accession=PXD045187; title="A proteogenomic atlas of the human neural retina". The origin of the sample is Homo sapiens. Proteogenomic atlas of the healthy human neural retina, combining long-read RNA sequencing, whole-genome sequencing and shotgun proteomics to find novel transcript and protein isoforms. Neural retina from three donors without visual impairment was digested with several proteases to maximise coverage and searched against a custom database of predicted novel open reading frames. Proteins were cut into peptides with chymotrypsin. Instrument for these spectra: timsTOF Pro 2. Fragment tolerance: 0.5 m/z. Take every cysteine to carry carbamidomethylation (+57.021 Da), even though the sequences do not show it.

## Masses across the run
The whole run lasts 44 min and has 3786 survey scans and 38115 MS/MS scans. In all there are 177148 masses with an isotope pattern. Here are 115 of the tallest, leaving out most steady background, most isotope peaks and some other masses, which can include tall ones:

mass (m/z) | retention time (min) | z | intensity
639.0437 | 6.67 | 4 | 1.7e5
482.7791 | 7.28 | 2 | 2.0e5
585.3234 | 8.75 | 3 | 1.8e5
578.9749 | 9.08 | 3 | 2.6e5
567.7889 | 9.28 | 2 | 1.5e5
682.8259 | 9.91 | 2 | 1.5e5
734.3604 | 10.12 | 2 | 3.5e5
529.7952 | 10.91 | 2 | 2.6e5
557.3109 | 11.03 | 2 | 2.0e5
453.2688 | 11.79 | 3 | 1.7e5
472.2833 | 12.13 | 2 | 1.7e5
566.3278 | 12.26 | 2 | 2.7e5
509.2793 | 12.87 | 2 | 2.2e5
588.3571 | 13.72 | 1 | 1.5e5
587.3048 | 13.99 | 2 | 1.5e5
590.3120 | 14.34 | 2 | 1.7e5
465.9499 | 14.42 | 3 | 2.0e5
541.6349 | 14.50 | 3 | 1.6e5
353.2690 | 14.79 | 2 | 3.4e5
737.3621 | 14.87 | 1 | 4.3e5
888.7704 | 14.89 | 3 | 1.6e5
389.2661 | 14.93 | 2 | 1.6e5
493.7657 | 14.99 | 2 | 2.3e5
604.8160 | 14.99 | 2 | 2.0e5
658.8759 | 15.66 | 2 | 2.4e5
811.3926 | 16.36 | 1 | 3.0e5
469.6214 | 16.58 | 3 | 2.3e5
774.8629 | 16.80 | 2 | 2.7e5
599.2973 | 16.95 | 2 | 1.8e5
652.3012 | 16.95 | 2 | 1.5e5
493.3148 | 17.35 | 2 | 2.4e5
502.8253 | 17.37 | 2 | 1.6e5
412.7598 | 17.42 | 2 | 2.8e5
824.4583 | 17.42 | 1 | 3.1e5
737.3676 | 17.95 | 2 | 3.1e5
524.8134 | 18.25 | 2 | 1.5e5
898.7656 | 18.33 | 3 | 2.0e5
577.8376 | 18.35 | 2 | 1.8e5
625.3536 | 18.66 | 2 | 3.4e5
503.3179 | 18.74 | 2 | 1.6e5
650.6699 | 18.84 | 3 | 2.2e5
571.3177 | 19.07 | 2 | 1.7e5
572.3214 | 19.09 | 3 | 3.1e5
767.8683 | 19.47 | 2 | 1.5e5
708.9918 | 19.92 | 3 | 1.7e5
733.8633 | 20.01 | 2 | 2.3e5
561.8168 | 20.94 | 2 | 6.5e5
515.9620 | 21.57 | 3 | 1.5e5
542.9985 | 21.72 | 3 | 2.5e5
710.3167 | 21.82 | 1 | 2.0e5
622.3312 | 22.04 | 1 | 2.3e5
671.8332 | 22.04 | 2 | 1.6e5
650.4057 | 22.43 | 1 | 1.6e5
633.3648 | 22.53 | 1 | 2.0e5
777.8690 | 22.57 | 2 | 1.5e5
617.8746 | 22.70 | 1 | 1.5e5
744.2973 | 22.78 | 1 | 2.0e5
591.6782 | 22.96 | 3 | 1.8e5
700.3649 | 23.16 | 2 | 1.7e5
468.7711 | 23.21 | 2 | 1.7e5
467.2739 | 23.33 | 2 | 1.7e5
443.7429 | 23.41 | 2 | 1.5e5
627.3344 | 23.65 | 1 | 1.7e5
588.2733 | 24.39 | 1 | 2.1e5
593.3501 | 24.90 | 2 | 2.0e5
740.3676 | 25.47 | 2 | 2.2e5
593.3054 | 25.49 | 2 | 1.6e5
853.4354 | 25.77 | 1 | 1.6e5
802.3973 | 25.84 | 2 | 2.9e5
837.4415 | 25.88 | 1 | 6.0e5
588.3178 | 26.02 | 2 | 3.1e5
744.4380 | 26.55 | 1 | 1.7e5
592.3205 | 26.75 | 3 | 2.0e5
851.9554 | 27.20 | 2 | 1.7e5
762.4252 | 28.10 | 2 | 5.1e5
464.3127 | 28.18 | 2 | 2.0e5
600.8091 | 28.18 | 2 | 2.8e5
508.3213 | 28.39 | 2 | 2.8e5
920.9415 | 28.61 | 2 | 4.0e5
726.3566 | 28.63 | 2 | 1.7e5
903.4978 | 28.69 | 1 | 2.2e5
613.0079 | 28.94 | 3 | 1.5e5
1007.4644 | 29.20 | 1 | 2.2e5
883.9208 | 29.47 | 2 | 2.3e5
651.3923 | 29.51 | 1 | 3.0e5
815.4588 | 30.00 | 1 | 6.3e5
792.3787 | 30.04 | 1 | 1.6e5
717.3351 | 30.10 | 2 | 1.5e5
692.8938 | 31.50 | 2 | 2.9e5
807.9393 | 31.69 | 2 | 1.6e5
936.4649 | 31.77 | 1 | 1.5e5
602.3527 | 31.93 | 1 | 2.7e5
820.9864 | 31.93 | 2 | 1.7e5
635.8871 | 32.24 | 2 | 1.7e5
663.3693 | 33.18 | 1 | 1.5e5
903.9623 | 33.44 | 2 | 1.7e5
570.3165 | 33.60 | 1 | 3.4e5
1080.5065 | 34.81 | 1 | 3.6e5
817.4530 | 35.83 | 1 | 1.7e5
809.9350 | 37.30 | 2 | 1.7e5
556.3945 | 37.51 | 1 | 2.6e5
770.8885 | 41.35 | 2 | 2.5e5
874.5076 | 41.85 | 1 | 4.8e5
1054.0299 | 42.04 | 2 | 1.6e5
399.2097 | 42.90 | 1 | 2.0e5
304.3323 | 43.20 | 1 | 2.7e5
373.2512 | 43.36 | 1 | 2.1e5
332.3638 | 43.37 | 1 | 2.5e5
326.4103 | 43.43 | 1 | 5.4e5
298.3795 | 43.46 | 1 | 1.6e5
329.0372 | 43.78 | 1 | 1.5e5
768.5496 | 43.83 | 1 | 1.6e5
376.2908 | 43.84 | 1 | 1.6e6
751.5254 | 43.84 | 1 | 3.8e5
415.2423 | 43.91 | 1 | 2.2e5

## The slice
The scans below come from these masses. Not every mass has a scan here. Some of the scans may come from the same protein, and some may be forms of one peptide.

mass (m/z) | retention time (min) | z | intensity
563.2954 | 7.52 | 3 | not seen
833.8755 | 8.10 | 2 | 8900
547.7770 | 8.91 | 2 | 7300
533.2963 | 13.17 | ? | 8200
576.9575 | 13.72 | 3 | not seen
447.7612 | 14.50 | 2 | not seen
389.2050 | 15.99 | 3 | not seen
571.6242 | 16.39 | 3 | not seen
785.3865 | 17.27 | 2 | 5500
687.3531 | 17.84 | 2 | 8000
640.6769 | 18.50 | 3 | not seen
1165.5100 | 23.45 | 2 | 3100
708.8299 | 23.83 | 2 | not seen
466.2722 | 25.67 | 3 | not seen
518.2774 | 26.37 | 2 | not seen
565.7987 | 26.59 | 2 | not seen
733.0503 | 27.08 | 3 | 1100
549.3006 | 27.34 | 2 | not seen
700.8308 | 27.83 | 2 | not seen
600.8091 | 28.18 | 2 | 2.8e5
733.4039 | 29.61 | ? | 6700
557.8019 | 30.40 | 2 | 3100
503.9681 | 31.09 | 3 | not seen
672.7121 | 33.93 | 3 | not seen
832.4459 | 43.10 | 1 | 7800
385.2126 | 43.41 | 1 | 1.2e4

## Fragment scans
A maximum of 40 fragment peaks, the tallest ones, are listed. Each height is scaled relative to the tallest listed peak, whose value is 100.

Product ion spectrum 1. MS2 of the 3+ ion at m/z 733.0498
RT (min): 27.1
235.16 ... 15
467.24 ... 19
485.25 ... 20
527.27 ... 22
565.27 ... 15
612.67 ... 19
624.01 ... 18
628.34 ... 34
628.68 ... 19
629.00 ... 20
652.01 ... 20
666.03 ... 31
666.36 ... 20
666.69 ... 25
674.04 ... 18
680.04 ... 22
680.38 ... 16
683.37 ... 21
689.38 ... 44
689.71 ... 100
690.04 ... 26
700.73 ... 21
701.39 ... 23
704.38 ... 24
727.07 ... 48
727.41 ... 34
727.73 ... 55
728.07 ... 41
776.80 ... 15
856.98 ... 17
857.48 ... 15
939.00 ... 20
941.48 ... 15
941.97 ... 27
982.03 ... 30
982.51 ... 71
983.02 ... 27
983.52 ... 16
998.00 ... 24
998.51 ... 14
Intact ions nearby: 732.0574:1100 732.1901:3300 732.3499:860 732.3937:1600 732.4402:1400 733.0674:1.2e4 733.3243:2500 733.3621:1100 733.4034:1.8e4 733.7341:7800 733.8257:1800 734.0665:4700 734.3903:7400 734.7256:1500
Peak labels: b2+ (235.16) | b4-H2O+ (467.24) | b4+ (485.25) | b10++ (527.27) | b17+++ or y11-H2O++ (628.34) | b18+++ (666.03) | b19+++ (689.71) | prec-H2O+++ (727.07) | y16++ (856.98) | y17++ (939.00) | b17++ (941.97) | y18++ (982.51) | b18++ (998.00)
Peptide: PHSYPALSAEQKKELSDIAL (90%)
Protein: Fructose-bisphosphate aldolase C (ALDOC, P09972)

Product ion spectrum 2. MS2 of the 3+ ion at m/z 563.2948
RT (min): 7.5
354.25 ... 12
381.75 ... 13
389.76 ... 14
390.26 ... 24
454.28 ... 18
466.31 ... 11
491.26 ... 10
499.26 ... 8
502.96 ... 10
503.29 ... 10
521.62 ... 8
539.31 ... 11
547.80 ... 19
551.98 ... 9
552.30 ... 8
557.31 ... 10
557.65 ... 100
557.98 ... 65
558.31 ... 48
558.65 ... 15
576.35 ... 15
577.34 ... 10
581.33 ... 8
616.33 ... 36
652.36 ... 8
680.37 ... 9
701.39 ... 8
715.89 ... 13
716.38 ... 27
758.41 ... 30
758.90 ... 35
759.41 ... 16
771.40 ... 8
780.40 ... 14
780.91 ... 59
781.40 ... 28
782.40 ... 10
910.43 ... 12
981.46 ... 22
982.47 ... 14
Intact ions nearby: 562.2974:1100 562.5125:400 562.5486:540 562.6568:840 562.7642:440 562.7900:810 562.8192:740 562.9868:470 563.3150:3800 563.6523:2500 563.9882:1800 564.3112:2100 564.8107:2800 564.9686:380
Peak labels: b6++ (354.25) | b7++ (389.76) | y3+ (466.31) | y8++ (491.26) | y9++ (547.80) | prec-H2O+++ (557.65) | b5-H2O+ (576.35) | y4+ (581.33) | y10++ (616.33) | y5+ (652.36) | y11++ (680.37) | y12++ (715.89) | y13-H2O++ (771.40) | y13++ (780.40) | y6+ (781.40) | y6+ 13C (782.40) | y7+ (910.43) | y8+ (981.46) | y8+ 13C (982.47)
Peptide: KEAKHIAEEADRKY (99%)
Protein: Tropomyosin alpha-3 chain (TPM3, P06753) (or a close relative)

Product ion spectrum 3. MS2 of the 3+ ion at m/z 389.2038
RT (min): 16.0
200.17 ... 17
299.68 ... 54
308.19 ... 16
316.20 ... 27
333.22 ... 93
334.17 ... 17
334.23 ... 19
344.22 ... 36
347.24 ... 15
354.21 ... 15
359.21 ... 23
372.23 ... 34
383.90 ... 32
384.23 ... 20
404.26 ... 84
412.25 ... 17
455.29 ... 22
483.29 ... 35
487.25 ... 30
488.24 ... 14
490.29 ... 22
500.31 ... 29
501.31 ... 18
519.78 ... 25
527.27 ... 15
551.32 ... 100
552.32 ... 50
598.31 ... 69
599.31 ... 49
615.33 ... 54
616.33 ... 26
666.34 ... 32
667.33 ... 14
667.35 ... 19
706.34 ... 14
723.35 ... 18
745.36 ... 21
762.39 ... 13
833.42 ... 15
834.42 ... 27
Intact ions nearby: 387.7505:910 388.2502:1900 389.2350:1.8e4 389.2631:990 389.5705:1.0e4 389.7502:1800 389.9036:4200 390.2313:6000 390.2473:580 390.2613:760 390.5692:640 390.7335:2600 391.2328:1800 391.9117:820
Peak labels: b6++ (308.19) | y2-NH3+ (316.20) | y2+ (333.22) | a3+ (344.22) | b3-H2O+ (354.21) | b3+ (372.23) | y3+ (404.26) | b4-NH3+ (412.25) | y8++ (455.29) | b5+ (500.31) | y4+ (551.32) | b6+ (615.33) | b6+ 13C (616.33) | y5+ (666.34) | y5+ 13C (667.33) | b7+ (762.39) | b8+ (833.42)
Peptide: KKDGADFAKW (99%)
Protein: Fructose-bisphosphate aldolase C (ALDOC, P09972) (or a close relative)

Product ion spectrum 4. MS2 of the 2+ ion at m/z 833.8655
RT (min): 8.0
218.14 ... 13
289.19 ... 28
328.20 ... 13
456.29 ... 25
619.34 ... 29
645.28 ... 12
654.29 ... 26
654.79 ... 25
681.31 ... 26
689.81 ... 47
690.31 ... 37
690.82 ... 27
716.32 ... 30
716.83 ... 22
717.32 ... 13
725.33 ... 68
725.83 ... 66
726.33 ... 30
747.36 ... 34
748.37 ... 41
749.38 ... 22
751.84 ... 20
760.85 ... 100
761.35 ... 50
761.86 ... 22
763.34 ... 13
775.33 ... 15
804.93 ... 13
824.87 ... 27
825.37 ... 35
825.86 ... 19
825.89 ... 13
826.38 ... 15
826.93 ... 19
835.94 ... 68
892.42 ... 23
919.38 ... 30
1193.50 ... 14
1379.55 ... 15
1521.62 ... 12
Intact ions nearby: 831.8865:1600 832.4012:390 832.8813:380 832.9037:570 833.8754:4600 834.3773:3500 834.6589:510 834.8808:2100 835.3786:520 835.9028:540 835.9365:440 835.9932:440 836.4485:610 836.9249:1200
Peak labels: y2+ (218.14) | y3+ (289.19) | b4+ (328.20) | b5+ (456.29) | b6+ (619.34) | b14++ (654.29) | b15++ or y15-H2O++ (689.81) | b16++ (725.33) | b7+ (748.37) | b7+ 13C (749.38) | b17++ (760.85) | y9+ (775.33) | prec-H2O++ (824.87) | b9+ (892.42) | y11+ (919.38) | b12+ (1193.50) | y15-NH3+ (1379.55)
Peptide: AAQGKYEGSGEDGGAAAQ (99%)
Protein: Fructose-bisphosphate aldolase C (ALDOC, P09972)

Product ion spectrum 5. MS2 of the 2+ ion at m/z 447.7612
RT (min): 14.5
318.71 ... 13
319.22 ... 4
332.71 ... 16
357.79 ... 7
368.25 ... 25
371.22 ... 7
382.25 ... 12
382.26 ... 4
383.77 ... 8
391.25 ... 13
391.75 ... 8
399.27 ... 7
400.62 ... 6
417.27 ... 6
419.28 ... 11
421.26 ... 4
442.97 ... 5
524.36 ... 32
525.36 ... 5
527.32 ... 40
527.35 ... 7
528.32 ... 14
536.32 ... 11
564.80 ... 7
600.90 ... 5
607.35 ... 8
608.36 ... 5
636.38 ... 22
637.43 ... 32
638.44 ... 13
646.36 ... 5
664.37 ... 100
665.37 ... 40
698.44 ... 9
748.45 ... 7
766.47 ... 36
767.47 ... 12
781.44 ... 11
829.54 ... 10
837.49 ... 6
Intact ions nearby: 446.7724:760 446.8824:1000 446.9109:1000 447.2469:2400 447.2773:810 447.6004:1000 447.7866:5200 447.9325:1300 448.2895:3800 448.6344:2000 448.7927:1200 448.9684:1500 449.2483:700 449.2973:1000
Peak labels: y5++ (319.22) | b6++ (332.71) | y3+ (368.25) | b4+ (371.22) | b7++ (382.25) | y6++ (383.77) | y7++ (419.28) | y4+ (524.36) | y4+ 13C (525.36) | b5+ (527.32) | a6+ (636.38) | y5+ (637.43) | y5+ 13C (638.44) | b6-H2O+ (646.36) | b6+ (664.37) | b6+ 13C (665.37) | y6-H2O+ (748.45) | y6+ (766.47) | y6+ 13C (767.47) | y7+ (837.49)
Peptide: GAEIRHVL (50%) or GAELRHVL (50%)
These differ only by I and L, which have the same mass.
Protein: Myosin light polypeptide 6 (MYL6, P60660) (or a close relative)

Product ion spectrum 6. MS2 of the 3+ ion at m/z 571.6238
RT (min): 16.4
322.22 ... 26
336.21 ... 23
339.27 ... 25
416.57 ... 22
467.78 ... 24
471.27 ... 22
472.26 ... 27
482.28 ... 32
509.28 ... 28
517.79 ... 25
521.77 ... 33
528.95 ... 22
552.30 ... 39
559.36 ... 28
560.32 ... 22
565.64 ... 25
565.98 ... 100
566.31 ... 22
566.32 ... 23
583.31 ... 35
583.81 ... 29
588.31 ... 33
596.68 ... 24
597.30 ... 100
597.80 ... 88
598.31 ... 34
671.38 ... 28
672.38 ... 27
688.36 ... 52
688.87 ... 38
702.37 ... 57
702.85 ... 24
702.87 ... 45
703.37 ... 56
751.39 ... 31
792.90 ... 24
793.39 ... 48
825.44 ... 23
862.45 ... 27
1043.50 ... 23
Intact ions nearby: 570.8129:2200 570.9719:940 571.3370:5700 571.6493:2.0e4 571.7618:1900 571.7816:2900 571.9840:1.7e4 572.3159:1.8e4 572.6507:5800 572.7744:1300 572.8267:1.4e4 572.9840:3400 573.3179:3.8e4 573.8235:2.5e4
Peak labels: b3-H2O+ (322.22) | b6++ (336.21) | b4+ (471.27) | y9++ (521.77) | y14+++ (528.95) | b5-H2O+ (552.30) | prec-H2O+++ (565.98) | b11-H2O++ (588.31) | b11++ (597.30) | b6+ (671.38) | b13++ (702.37) | y6+ (751.39) | y14++ (792.90) | b8+ (825.44)
Peptide: KPNMVTPGHACPIKY (99%)
Protein: Fructose-bisphosphate aldolase C (ALDOC, P09972)

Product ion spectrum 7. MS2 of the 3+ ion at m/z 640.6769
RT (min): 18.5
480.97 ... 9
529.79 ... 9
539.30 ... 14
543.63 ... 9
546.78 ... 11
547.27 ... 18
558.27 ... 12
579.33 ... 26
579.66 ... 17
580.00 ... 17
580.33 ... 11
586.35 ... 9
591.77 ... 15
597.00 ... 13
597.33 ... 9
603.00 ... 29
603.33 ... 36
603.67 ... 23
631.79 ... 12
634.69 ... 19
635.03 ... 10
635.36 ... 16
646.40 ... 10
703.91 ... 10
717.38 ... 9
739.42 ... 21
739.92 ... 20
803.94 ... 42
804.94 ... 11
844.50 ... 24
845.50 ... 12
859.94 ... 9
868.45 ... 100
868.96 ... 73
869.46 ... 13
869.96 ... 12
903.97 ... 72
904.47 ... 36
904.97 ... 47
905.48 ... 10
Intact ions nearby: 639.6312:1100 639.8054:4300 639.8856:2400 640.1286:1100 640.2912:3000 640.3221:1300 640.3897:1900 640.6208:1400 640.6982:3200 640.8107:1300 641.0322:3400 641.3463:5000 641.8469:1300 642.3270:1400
Peak labels: y5+ (586.35) | b10++ or y15+++ (603.33) | y10++ (646.40) | y11++ (703.91) | b12++ (717.38) | y12++ (739.42) | y13++ (803.94) | y7+ (844.50) | y7+ 13C (845.50) | y14++ (868.45) | y15++ (903.97)
Peptide: IAEEADRKYEEVARKL (99%)
Protein: Tropomyosin alpha-3 chain (TPM3, P06753) (or a close relative)

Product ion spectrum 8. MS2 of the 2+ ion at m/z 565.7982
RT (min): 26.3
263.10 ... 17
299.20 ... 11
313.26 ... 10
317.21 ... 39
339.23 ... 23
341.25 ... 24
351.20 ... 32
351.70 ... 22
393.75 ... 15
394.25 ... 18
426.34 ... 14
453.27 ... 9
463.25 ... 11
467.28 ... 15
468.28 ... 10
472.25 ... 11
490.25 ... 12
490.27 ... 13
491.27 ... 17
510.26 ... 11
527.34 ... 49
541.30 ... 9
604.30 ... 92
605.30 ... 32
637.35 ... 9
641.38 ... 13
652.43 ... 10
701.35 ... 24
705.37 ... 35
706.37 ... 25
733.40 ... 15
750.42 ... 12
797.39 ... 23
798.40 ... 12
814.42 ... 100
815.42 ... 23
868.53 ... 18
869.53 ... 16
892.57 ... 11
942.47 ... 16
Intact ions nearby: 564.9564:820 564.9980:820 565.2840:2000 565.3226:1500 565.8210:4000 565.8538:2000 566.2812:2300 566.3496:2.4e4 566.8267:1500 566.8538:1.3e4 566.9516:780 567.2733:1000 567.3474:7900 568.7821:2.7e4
Peak labels: b2+ (263.10) | y3-H2O+ (299.20) | y3+ (317.21) | b6++ (351.20) | b4-H2O+ (472.25) | b4+ (490.27) | y5-NH3+ (510.26) | y5+ (527.34) | b5+ (604.30) | b5+ 13C (605.30) | y6+ (641.38) | b6+ (701.35) | b7-NH3+ (797.39) | b7-NH3+ 13C (798.40) | b7+ (814.42) | b7+ 13C (815.42) | y8+ (868.53) | b8+ (942.47)
Peptide: DM[Oxidation]KVNPIQGL (99%)
Protein: Cytochrome c oxidase subunit 4 isoform 1, mitochondrial (COX4I1, P13073)

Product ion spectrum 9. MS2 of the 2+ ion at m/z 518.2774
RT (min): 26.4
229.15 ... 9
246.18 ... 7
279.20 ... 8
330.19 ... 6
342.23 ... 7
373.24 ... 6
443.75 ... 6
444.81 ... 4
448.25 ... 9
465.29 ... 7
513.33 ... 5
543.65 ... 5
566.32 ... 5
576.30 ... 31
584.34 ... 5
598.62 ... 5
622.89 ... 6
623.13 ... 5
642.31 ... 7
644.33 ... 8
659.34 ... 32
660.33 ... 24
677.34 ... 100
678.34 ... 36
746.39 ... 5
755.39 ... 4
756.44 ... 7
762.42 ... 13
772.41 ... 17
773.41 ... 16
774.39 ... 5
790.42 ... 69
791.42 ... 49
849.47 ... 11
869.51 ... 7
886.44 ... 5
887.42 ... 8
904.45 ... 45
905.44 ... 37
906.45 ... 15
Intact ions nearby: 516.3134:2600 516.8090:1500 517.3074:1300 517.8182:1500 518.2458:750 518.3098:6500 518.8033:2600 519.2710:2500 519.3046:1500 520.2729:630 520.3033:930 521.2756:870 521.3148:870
Peak labels: y2-NH3+ (229.15) | y2+ (246.18) | y3-NH3+ (342.23) | b4+ (448.25) | b5+ (576.30) | b6-H2O+ (659.34) | b6+ (677.34) | b6+ 13C (678.34) | a7+ (762.42) | b7-H2O+ (772.41) | b7+ (790.42) | b8-H2O+ (886.44) | b8-NH3+ (887.42) | b8+ (904.45)
Peptide: KGFDQTINL (99%)
Protein: U6 snRNA-associated Sm-like protein LSm8 (LSM8, O95777)

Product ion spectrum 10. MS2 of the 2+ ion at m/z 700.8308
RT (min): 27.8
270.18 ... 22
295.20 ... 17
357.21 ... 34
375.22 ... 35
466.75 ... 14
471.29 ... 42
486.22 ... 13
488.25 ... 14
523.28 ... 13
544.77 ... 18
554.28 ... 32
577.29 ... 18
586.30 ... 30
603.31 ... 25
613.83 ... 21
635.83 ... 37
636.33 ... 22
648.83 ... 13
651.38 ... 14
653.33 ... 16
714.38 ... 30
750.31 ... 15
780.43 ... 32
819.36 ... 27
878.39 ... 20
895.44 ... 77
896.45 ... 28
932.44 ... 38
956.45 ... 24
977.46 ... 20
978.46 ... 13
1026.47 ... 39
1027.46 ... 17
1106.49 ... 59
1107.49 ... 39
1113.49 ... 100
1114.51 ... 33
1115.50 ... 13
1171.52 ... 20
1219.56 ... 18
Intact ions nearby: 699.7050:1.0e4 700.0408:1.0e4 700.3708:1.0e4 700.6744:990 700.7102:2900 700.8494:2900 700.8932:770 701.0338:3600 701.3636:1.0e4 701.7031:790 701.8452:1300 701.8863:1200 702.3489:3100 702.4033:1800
Peak labels: b3-H2O+ (270.18) | y2+ (295.20) | b4-H2O+ (357.21) | b4+ (375.22) | b5-H2O+ (488.25) | y4+ (523.28) | b6-H2O+ (603.31) | y10++ (613.83) | y5+ (651.38) | b7+ (750.31) | y6+ (780.43) | b8+ (878.39) | y7+ (895.44) | y7+ 13C (896.45) | b9+ (977.46) | b9+ 13C (978.46) | y8+ (1026.47) | y8+ 13C (1027.46) | b10+ (1106.49) | b10+ 13C (1107.49) | y9+ (1113.49) | y9+ 13C (1114.51) | b11+ (1219.56)
Peptide: SSLSMDEKVELY (99%)
Protein: Cytochrome c oxidase subunit 4 isoform 1, mitochondrial (COX4I1, P13073)

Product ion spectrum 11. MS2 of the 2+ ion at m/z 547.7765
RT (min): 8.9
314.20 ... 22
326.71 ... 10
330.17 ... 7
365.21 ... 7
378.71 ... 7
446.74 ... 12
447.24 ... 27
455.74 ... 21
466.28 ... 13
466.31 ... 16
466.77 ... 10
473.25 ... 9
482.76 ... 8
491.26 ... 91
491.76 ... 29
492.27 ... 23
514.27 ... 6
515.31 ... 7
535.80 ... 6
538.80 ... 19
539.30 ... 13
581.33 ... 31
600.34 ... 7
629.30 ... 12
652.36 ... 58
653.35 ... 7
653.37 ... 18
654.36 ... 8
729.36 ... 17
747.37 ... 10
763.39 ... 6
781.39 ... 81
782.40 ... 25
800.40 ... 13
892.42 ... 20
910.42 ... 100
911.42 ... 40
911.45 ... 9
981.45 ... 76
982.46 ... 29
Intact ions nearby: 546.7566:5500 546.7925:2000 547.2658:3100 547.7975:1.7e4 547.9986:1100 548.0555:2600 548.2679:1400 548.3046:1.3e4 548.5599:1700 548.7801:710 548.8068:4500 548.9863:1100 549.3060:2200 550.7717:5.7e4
Relative to scan 2, the neutral mass is about 593.32 Da lighter. Shared peaks include that scan's y3+, y4+, y5+, y6+, y7+, y8+ and y8++.
Peak labels: b3+ (314.20) | y5++ (326.71) | y7-H2O++ (446.74) | y7++ (455.74) | y3+ (466.31) | y8++ (491.26) | b5+ (514.27) | prec-H2O++ (538.80) | y4+ (581.33) | b6+ (629.30) | y5+ (652.36) | y5+ 13C (653.35) | y6-H2O+ (763.39) | y6+ (781.39) | y6+ 13C (782.40) | y7-H2O+ (892.42) | y7+ (910.42) | y7+ 13C (911.42) | y8+ (981.45) | y8+ 13C (982.46)
Peptide: IAEEADRKY (99%)
Protein: Tropomyosin alpha-3 chain (TPM3, P06753) (or a close relative)

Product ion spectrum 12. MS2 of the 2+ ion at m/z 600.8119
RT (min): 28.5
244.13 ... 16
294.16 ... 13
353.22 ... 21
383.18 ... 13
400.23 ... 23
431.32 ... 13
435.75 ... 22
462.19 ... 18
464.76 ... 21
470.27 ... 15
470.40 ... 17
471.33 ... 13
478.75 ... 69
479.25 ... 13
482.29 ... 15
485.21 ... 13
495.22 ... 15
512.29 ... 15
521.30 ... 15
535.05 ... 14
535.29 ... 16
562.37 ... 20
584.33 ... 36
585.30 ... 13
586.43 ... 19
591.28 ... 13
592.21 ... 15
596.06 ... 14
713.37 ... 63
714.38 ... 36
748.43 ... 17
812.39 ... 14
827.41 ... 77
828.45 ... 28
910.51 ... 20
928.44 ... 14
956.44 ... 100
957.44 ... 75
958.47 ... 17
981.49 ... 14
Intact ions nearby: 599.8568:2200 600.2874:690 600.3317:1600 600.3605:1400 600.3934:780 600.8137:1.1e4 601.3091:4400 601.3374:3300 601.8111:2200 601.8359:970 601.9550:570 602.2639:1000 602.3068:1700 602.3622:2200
Peak labels: b2+ (244.13) | b3-NH3+ (383.18) | b3+ (400.23) | y4-H2O+ or y8-H2O++ (470.27) | b8++ (478.75) | b5+ (584.33) | b5+ 13C (585.30) | b6+ (713.37) | b6+ 13C (714.38) | b7+ (827.41) | b7+ 13C (828.45) | a8+ (928.44) | b8+ (956.44)
Peptide: DQRAIENELL (99%)
Protein: Glutathione synthetase (GSS, P48637)

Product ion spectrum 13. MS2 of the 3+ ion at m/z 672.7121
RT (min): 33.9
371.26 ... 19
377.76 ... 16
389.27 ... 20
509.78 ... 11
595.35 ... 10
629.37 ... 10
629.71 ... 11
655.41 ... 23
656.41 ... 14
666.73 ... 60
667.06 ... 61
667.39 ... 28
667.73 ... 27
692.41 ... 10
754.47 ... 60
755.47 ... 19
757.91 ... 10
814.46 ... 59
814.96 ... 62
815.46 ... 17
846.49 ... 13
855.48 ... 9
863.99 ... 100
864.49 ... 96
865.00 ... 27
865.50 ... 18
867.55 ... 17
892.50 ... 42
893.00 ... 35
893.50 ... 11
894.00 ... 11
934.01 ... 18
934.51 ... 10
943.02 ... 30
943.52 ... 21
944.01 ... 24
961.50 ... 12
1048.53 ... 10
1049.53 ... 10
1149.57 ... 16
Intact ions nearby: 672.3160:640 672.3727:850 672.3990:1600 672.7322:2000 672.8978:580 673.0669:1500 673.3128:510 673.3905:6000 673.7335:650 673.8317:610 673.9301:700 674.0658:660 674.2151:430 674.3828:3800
Peak labels: y4-H2O+ (371.26) | b7++ (377.76) | y4+ (389.27) | b17+++ (595.35) | b6+ (655.41) | prec-H2O+++ (667.06) | b13++ (692.41) | b7+ (754.47) | b7+ 13C (755.47) | b15++ (814.46) | y8+ (846.49) | b16++ (863.99) | b8+ (867.55) | b17++ (892.50) | b18-H2O++ (934.01) | b18++ (943.02) | y9+ (961.50) | y10+ (1048.53) | y11+ (1149.57)
Peptide: INRTVAVITSDGRMIVGTL (99%)
Protein: U6 snRNA-associated Sm-like protein LSm8 (LSM8, O95777)

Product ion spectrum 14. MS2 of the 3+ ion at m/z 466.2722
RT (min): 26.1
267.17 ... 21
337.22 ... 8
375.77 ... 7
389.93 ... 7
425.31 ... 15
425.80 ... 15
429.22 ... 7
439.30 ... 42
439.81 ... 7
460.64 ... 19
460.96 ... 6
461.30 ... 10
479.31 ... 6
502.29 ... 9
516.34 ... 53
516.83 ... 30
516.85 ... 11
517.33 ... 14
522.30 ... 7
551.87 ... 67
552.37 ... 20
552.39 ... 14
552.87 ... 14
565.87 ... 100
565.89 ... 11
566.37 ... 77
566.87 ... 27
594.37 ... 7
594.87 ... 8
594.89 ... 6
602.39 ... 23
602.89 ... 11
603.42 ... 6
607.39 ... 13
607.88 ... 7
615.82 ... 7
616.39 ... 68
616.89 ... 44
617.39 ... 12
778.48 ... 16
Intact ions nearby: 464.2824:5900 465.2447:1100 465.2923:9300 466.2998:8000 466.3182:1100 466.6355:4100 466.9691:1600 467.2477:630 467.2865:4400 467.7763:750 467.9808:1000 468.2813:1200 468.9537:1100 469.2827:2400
Peak labels: y2+ (267.17) | b7++ (389.93) | b8++ (439.30) | prec-H2O+++ (460.64) | y5-H2O+ (502.29) | b10++ (516.34) | b11++ (565.87) | b12-H2O++ (607.39) | b12++ (616.39) | b7+ (778.48)
Peptide: RRTVPPAVPGVTF (90%)
Protein: Fructose-bisphosphate aldolase C (ALDOC, P09972)

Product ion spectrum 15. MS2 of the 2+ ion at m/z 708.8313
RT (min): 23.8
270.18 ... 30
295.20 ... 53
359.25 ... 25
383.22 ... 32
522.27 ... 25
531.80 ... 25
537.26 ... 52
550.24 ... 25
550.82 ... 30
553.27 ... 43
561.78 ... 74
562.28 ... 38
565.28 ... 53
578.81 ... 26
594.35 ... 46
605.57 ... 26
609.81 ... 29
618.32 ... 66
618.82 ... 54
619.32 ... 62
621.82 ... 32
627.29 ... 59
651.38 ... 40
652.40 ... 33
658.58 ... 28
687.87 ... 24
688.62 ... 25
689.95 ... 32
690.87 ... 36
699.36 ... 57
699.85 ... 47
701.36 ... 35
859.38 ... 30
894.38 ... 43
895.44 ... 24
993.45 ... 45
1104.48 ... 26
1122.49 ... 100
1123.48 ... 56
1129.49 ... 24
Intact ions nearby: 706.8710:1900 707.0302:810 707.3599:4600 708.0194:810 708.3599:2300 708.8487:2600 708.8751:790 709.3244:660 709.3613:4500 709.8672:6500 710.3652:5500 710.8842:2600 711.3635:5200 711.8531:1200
Relative to scan 10, the neutral mass is about 16.00 Da heavier. The peaks in common include that scan's y2+, y5+ and y7+. Moved by the same mass, divided by the ion's charge: scan 10's b8+ to 894.38, b9+ to 993.45, b10+ to 1122.49, y9+ to 1129.49, y10++ to 621.82.
Peak labels: b3-H2O+ (270.18) | y2+ (295.20) | b5+ (522.27) | b10++ (561.78) | y9++ (565.28) | b11++ (618.32) | y10++ (621.82) | y5+ (651.38) | prec-H2O++ (699.85) | b8+ (894.38) | y7+ (895.44) | b9+ (993.45) | b10-H2O+ (1104.48) | b10+ (1122.49) | b10+ 13C (1123.48) | y9+ (1129.49)
Peptide: SSLSM[Oxidation]DEKVELY (99%)
Protein: Cytochrome c oxidase subunit 4 isoform 1, mitochondrial (COX4I1, P13073)

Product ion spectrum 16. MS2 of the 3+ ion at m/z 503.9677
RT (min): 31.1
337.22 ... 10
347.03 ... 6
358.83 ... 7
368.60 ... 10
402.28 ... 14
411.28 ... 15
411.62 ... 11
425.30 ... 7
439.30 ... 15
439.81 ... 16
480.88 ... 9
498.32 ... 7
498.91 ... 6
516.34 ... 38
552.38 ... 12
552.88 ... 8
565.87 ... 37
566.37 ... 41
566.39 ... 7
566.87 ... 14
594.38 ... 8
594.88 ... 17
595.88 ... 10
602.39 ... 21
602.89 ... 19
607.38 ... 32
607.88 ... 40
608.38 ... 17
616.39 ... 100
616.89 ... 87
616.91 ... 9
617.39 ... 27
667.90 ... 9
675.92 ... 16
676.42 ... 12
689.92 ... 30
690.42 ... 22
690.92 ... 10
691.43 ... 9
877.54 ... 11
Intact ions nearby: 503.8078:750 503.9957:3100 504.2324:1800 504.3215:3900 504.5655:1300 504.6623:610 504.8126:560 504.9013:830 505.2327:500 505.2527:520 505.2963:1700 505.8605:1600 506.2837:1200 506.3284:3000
Compared with scan 14, the neutral mass is about 113.09 Da heavier. Shared peaks include scan 14's b8++, b10++, b11++ and b12++.
Peak labels: b8++ (439.30) | prec-H2O+++ (498.32) | b10++ (516.34) | b11++ (565.87) | b12-H2O++ (607.38) | b12++ (616.39) | b13++ (689.92) | b8+ (877.54)
Peptide: RRTVPPAVPGVTFL (90%)
Protein: Fructose-bisphosphate aldolase C (ALDOC, P09972)

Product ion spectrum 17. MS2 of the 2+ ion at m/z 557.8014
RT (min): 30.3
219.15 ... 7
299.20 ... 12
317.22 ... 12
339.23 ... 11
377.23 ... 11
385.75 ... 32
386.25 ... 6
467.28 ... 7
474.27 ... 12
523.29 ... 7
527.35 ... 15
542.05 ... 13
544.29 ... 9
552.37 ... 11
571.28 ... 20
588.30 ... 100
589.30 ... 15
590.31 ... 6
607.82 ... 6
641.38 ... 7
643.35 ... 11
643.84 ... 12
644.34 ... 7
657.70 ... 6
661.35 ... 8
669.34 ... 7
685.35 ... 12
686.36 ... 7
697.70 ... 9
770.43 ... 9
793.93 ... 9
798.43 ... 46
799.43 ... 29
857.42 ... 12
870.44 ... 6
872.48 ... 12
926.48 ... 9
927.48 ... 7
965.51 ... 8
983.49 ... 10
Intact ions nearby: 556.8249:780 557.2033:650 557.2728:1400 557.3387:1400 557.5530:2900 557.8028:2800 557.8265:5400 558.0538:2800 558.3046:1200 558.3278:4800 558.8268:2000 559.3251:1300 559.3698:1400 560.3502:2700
Relative to scan 8, the neutral mass is about 15.99 Da lighter. Shared peaks include that scan's y3+, y5+ and y6+. Moved by the same mass: that scan's b4+ to 474.27, b5+ to 588.30, b6+ to 685.35, b7+ to 798.43, b8+ to 926.48.
Peak labels: a2+ (219.15) | y3-H2O+ (299.20) | y3+ (317.22) | b4+ (474.27) | y5+ (527.35) | b5-NH3+ (571.28) | b5+ (588.30) | b5+ 13C (589.30) | y6+ (641.38) | b6+ (685.35) | b6+ 13C (686.36) | a7+ (770.43) | b7+ (798.43) | b7+ 13C (799.43) | b8+ (926.48) | b9-H2O+ (965.51) | b9+ (983.49)
Peptide: DMKVNPIQGL (99%)
Protein: Cytochrome c oxidase subunit 4 isoform 1, mitochondrial (COX4I1, P13073)

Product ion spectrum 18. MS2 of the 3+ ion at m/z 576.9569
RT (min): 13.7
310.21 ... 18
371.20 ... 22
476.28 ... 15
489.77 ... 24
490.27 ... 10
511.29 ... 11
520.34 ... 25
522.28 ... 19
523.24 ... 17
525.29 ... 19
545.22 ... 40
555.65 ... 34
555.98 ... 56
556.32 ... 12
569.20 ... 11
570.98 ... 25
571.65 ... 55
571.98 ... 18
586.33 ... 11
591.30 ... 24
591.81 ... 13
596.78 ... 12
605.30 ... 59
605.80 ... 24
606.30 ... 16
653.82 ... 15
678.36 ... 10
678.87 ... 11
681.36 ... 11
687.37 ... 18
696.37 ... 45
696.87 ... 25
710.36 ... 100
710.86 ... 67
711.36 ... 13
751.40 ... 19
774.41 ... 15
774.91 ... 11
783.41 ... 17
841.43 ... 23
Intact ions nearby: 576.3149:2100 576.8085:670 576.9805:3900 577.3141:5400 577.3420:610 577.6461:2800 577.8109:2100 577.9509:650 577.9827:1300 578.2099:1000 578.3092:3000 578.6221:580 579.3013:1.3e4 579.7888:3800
Against scan 6, this peptide measures about 16.00 Da heavier. Recurring here: that scan's y6+. Moved by the same mass, divided by the ion's charge: that scan's b6+ to 687.37, b8+ to 841.43, b11++ to 605.30, b13++ to 710.36.
Peak labels: y2+ (310.21) | b9++ (489.77) | y4+ (520.34) | b10++ (525.29) | prec-H2O+++ (570.98) | b5+ (586.33) | b11++ (605.30) | b12++ (653.82) | b6+ (687.37) | b13++ (710.36) | y6+ (751.40) | b14++ (774.41) | b8+ (841.43)
Peptide: KPNM[Oxidation]VTPGHACPIKY (99%)
Protein: Fructose-bisphosphate aldolase C (ALDOC, P09972)

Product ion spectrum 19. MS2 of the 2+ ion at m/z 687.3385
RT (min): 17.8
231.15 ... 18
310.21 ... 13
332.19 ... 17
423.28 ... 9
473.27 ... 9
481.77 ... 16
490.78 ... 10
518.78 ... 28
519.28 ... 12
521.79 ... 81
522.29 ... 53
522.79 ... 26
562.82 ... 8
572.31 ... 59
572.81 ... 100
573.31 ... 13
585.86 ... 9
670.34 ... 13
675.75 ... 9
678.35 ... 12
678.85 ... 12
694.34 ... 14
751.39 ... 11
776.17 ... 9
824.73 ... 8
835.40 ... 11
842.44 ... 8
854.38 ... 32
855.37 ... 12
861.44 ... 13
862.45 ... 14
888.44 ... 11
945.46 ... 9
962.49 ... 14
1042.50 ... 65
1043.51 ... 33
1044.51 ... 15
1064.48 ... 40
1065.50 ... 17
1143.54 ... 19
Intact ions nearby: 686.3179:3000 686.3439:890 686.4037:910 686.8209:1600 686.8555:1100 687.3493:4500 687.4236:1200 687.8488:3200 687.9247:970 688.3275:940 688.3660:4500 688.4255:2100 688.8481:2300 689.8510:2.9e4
Relative to scan 6, the neutral mass is about 339.19 Da lighter. Recurring here: scan 6's y6+ and y9++. Shifted by that mass: that scan's b6+ to 332.19 (b3+ here).
Peak labels: b2+ (231.15) | y2+ (310.21) | b3+ (332.19) | y3+ (423.28) | y8++ (473.27) | y9++ (521.79) | y10++ (572.31) | prec-H2O++ (678.35) | b7+ (694.34) | y6+ (751.39) | b8+ (854.38) | b8+ 13C (855.37) | y7+ (888.44) | y8+ (945.46) | y9+ (1042.50) | y9+ 13C (1043.51) | b10+ (1064.48) | b10+ 13C (1065.50) | y10+ (1143.54)
Peptide: MVTPGHACPIKY (99%)
Protein: Fructose-bisphosphate aldolase C (ALDOC, P09972)

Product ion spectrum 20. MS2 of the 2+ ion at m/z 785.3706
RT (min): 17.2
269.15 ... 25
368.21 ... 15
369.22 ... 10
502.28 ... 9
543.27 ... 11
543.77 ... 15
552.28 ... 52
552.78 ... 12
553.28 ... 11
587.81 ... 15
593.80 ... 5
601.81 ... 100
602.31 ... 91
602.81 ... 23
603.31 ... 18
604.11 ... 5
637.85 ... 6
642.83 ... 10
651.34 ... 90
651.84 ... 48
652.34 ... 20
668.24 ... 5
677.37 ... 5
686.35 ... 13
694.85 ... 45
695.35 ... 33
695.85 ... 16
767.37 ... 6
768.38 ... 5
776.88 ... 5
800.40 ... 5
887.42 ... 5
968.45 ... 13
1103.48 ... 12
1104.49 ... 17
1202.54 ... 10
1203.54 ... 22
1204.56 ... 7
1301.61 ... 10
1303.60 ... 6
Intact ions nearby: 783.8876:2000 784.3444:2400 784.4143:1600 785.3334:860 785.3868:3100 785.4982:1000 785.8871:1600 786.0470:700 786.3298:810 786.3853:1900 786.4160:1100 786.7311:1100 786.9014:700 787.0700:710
Peak labels: y2+ (269.15) | y3+ (368.21) | b10++ (552.28) | b11++ (601.81) | b5+ (602.31) | b12++ (651.34) | b13++ (694.85) | b7+ (800.40) | b8+ (887.42) | y9+ (968.45) | b10+ (1103.48) | b11+ (1202.54) | b12+ (1301.61)
Peptide: RTSQEPTSSEVVSY (99%)
Protein: Glutathione synthetase (GSS, P48637)

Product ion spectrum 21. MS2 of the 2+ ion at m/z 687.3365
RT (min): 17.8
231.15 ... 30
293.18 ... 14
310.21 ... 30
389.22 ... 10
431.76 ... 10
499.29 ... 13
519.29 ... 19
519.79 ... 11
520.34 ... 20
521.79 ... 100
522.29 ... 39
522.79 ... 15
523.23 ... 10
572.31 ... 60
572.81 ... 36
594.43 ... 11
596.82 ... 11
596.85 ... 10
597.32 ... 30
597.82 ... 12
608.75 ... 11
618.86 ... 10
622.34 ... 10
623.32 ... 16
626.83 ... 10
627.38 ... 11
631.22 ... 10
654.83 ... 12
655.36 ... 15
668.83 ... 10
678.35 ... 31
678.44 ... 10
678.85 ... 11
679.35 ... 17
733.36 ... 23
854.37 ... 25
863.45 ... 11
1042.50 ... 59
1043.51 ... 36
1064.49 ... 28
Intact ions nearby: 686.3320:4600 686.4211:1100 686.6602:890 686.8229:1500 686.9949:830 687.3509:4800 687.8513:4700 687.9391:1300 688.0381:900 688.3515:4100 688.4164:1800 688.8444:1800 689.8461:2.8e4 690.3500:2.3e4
The same precursor as scan 19 and at about the same time. Shared peaks include scan 19's b2+, b8+, b10+, y2+, y9+, y9++ and y10++.
Peak labels: b2+ (231.15) | y2-NH3+ (293.18) | y2+ (310.21) | y4+ (520.34) | y9++ (521.79) | y10++ (572.31) | b11++ (596.82) | b6+ (623.32) | prec-H2O++ (678.35) | y6-H2O+ (733.36) | b8+ (854.37) | y9+ (1042.50) | y9+ 13C (1043.51) | b10+ (1064.49)
Peptide: MVTPGHACPIKY (99%)
Protein: Fructose-bisphosphate aldolase C (ALDOC, P09972)

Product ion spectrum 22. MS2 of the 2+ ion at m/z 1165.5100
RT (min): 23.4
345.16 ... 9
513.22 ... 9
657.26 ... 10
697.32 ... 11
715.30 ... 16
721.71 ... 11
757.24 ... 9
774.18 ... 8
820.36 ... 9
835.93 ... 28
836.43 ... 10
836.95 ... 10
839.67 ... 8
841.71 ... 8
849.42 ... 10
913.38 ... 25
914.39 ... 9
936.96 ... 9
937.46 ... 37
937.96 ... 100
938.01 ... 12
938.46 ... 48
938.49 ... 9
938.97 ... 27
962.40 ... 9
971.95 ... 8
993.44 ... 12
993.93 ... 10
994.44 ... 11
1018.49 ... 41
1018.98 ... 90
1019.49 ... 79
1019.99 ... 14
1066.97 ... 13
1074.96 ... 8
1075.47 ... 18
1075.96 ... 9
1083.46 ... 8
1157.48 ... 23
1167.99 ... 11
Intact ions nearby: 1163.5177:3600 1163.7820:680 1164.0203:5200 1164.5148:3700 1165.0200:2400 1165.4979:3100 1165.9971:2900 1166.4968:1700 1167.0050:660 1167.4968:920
Peak labels: b4+ (345.16) | b6-H2O+ (513.22) | y5+ (697.32) | b8-H2O+ (715.30) | y7+ (913.38) | y7+ 13C (914.39) | b10+ (962.40) | y18++ (993.44) | b11+ (1019.49) | y9+ (1083.46)
Peptide: AGTDGETTTQGLDGLSERCAQY (90%)
Protein: Fructose-bisphosphate aldolase C (ALDOC, P09972)

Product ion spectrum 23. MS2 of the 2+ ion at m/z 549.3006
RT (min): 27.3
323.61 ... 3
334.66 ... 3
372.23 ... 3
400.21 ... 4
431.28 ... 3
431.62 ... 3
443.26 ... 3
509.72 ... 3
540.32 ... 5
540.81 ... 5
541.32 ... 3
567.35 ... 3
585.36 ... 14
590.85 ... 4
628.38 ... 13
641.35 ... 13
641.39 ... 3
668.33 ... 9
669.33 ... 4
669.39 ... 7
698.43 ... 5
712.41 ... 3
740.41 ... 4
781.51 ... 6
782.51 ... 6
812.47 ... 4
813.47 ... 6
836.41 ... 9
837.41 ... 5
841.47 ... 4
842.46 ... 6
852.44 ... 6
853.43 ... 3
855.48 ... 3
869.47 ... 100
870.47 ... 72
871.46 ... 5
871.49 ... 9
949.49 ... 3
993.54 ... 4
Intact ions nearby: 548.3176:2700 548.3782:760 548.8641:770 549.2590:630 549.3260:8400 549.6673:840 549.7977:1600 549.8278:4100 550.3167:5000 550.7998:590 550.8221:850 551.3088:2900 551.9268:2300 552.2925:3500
Peak labels: a4+ (372.23) | b4+ (400.21) | prec-H2O++ (540.32) | y5-H2O+ (567.35) | y5+ (585.36) | a6+ (641.35) | b6+ (669.39) | y6+ (698.43) | a7+ (712.41) | b7+ (740.41) | y7+ (812.47) | a8+ (841.47) | y8+ (869.47) | y8+ 13C (870.47) | b9-NH3+ (949.49)
Peptide: DLGNIRAEPL (99%)
Protein: U6 snRNA-associated Sm-like protein LSm8 (LSM8, O95777)

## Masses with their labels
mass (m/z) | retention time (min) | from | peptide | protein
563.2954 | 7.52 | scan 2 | KEAKHIAEEADRKY | TPM3 (or a close relative)
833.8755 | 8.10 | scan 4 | AAQGKYEGSGEDGGAAAQ | ALDOC
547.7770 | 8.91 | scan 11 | IAEEADRKY | TPM3 (or a close relative)
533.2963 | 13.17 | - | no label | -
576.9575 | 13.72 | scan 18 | KPNM[Oxidation]VTPGHACPIKY | ALDOC
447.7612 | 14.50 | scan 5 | GAEIRHVL (I or L uncertain) | MYL6 (or a close relative)
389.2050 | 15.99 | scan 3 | KKDGADFAKW | ALDOC (or a close relative)
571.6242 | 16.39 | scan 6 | KPNMVTPGHACPIKY | ALDOC
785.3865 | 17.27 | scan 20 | RTSQEPTSSEVVSY | GSS
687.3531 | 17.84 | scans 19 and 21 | MVTPGHACPIKY | ALDOC
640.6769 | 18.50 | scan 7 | IAEEADRKYEEVARKL | TPM3 (or a close relative)
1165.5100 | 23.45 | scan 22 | AGTDGETTTQGLDGLSERCAQY | ALDOC
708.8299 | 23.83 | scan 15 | SSLSM[Oxidation]DEKVELY | COX4I1
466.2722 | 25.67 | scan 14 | RRTVPPAVPGVTF | ALDOC
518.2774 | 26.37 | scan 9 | KGFDQTINL | LSM8
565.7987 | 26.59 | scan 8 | DM[Oxidation]KVNPIQGL | COX4I1
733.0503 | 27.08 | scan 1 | PHSYPALSAEQKKELSDIAL | ALDOC
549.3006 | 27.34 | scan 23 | DLGNIRAEPL | LSM8
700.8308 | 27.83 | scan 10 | SSLSMDEKVELY | COX4I1
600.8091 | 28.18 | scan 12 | DQRAIENELL | GSS
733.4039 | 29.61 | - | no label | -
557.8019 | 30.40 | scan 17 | DMKVNPIQGL | COX4I1
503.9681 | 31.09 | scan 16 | RRTVPPAVPGVTFL | ALDOC
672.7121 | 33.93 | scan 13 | INRTVAVITSDGRMIVGTL | LSM8
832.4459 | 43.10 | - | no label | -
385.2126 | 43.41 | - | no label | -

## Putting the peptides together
- Scans 1, 3, 4, 6, 14, 16, 18, 19, 21 and 22: 8 peptides of Fructose-bisphosphate aldolase C (ALDOC, P09972). These scans cover residues 2-21, 117-148, 230-244, 258-271 and 338-355 of its 364 residues. 1 of the peptides could also come from a close relative.
- Scans 2, 7 and 11: 3 peptides of Tropomyosin alpha-3 chain (TPM3, P06753). These scans cover residues 150-170 of its 285 residues. Each could also come from a close relative.
- Scans 8, 10, 15 and 17: 2 peptides of Cytochrome c oxidase subunit 4 isoform 1, mitochondrial (COX4I1, P13073). These scans cover residues 71-82 and 147-156 of its 169 residues.
- Scans 9, 13 and 23: 3 peptides of U6 snRNA-associated Sm-like protein LSm8 (LSM8, O95777). These scans cover residues 9-36 and 82-91 of its 96 residues.
- Scans 12 and 20: 2 peptides of Glutathione synthetase (GSS, P48637). These scans cover residues 34-47 and 219-228 of its 474 residues.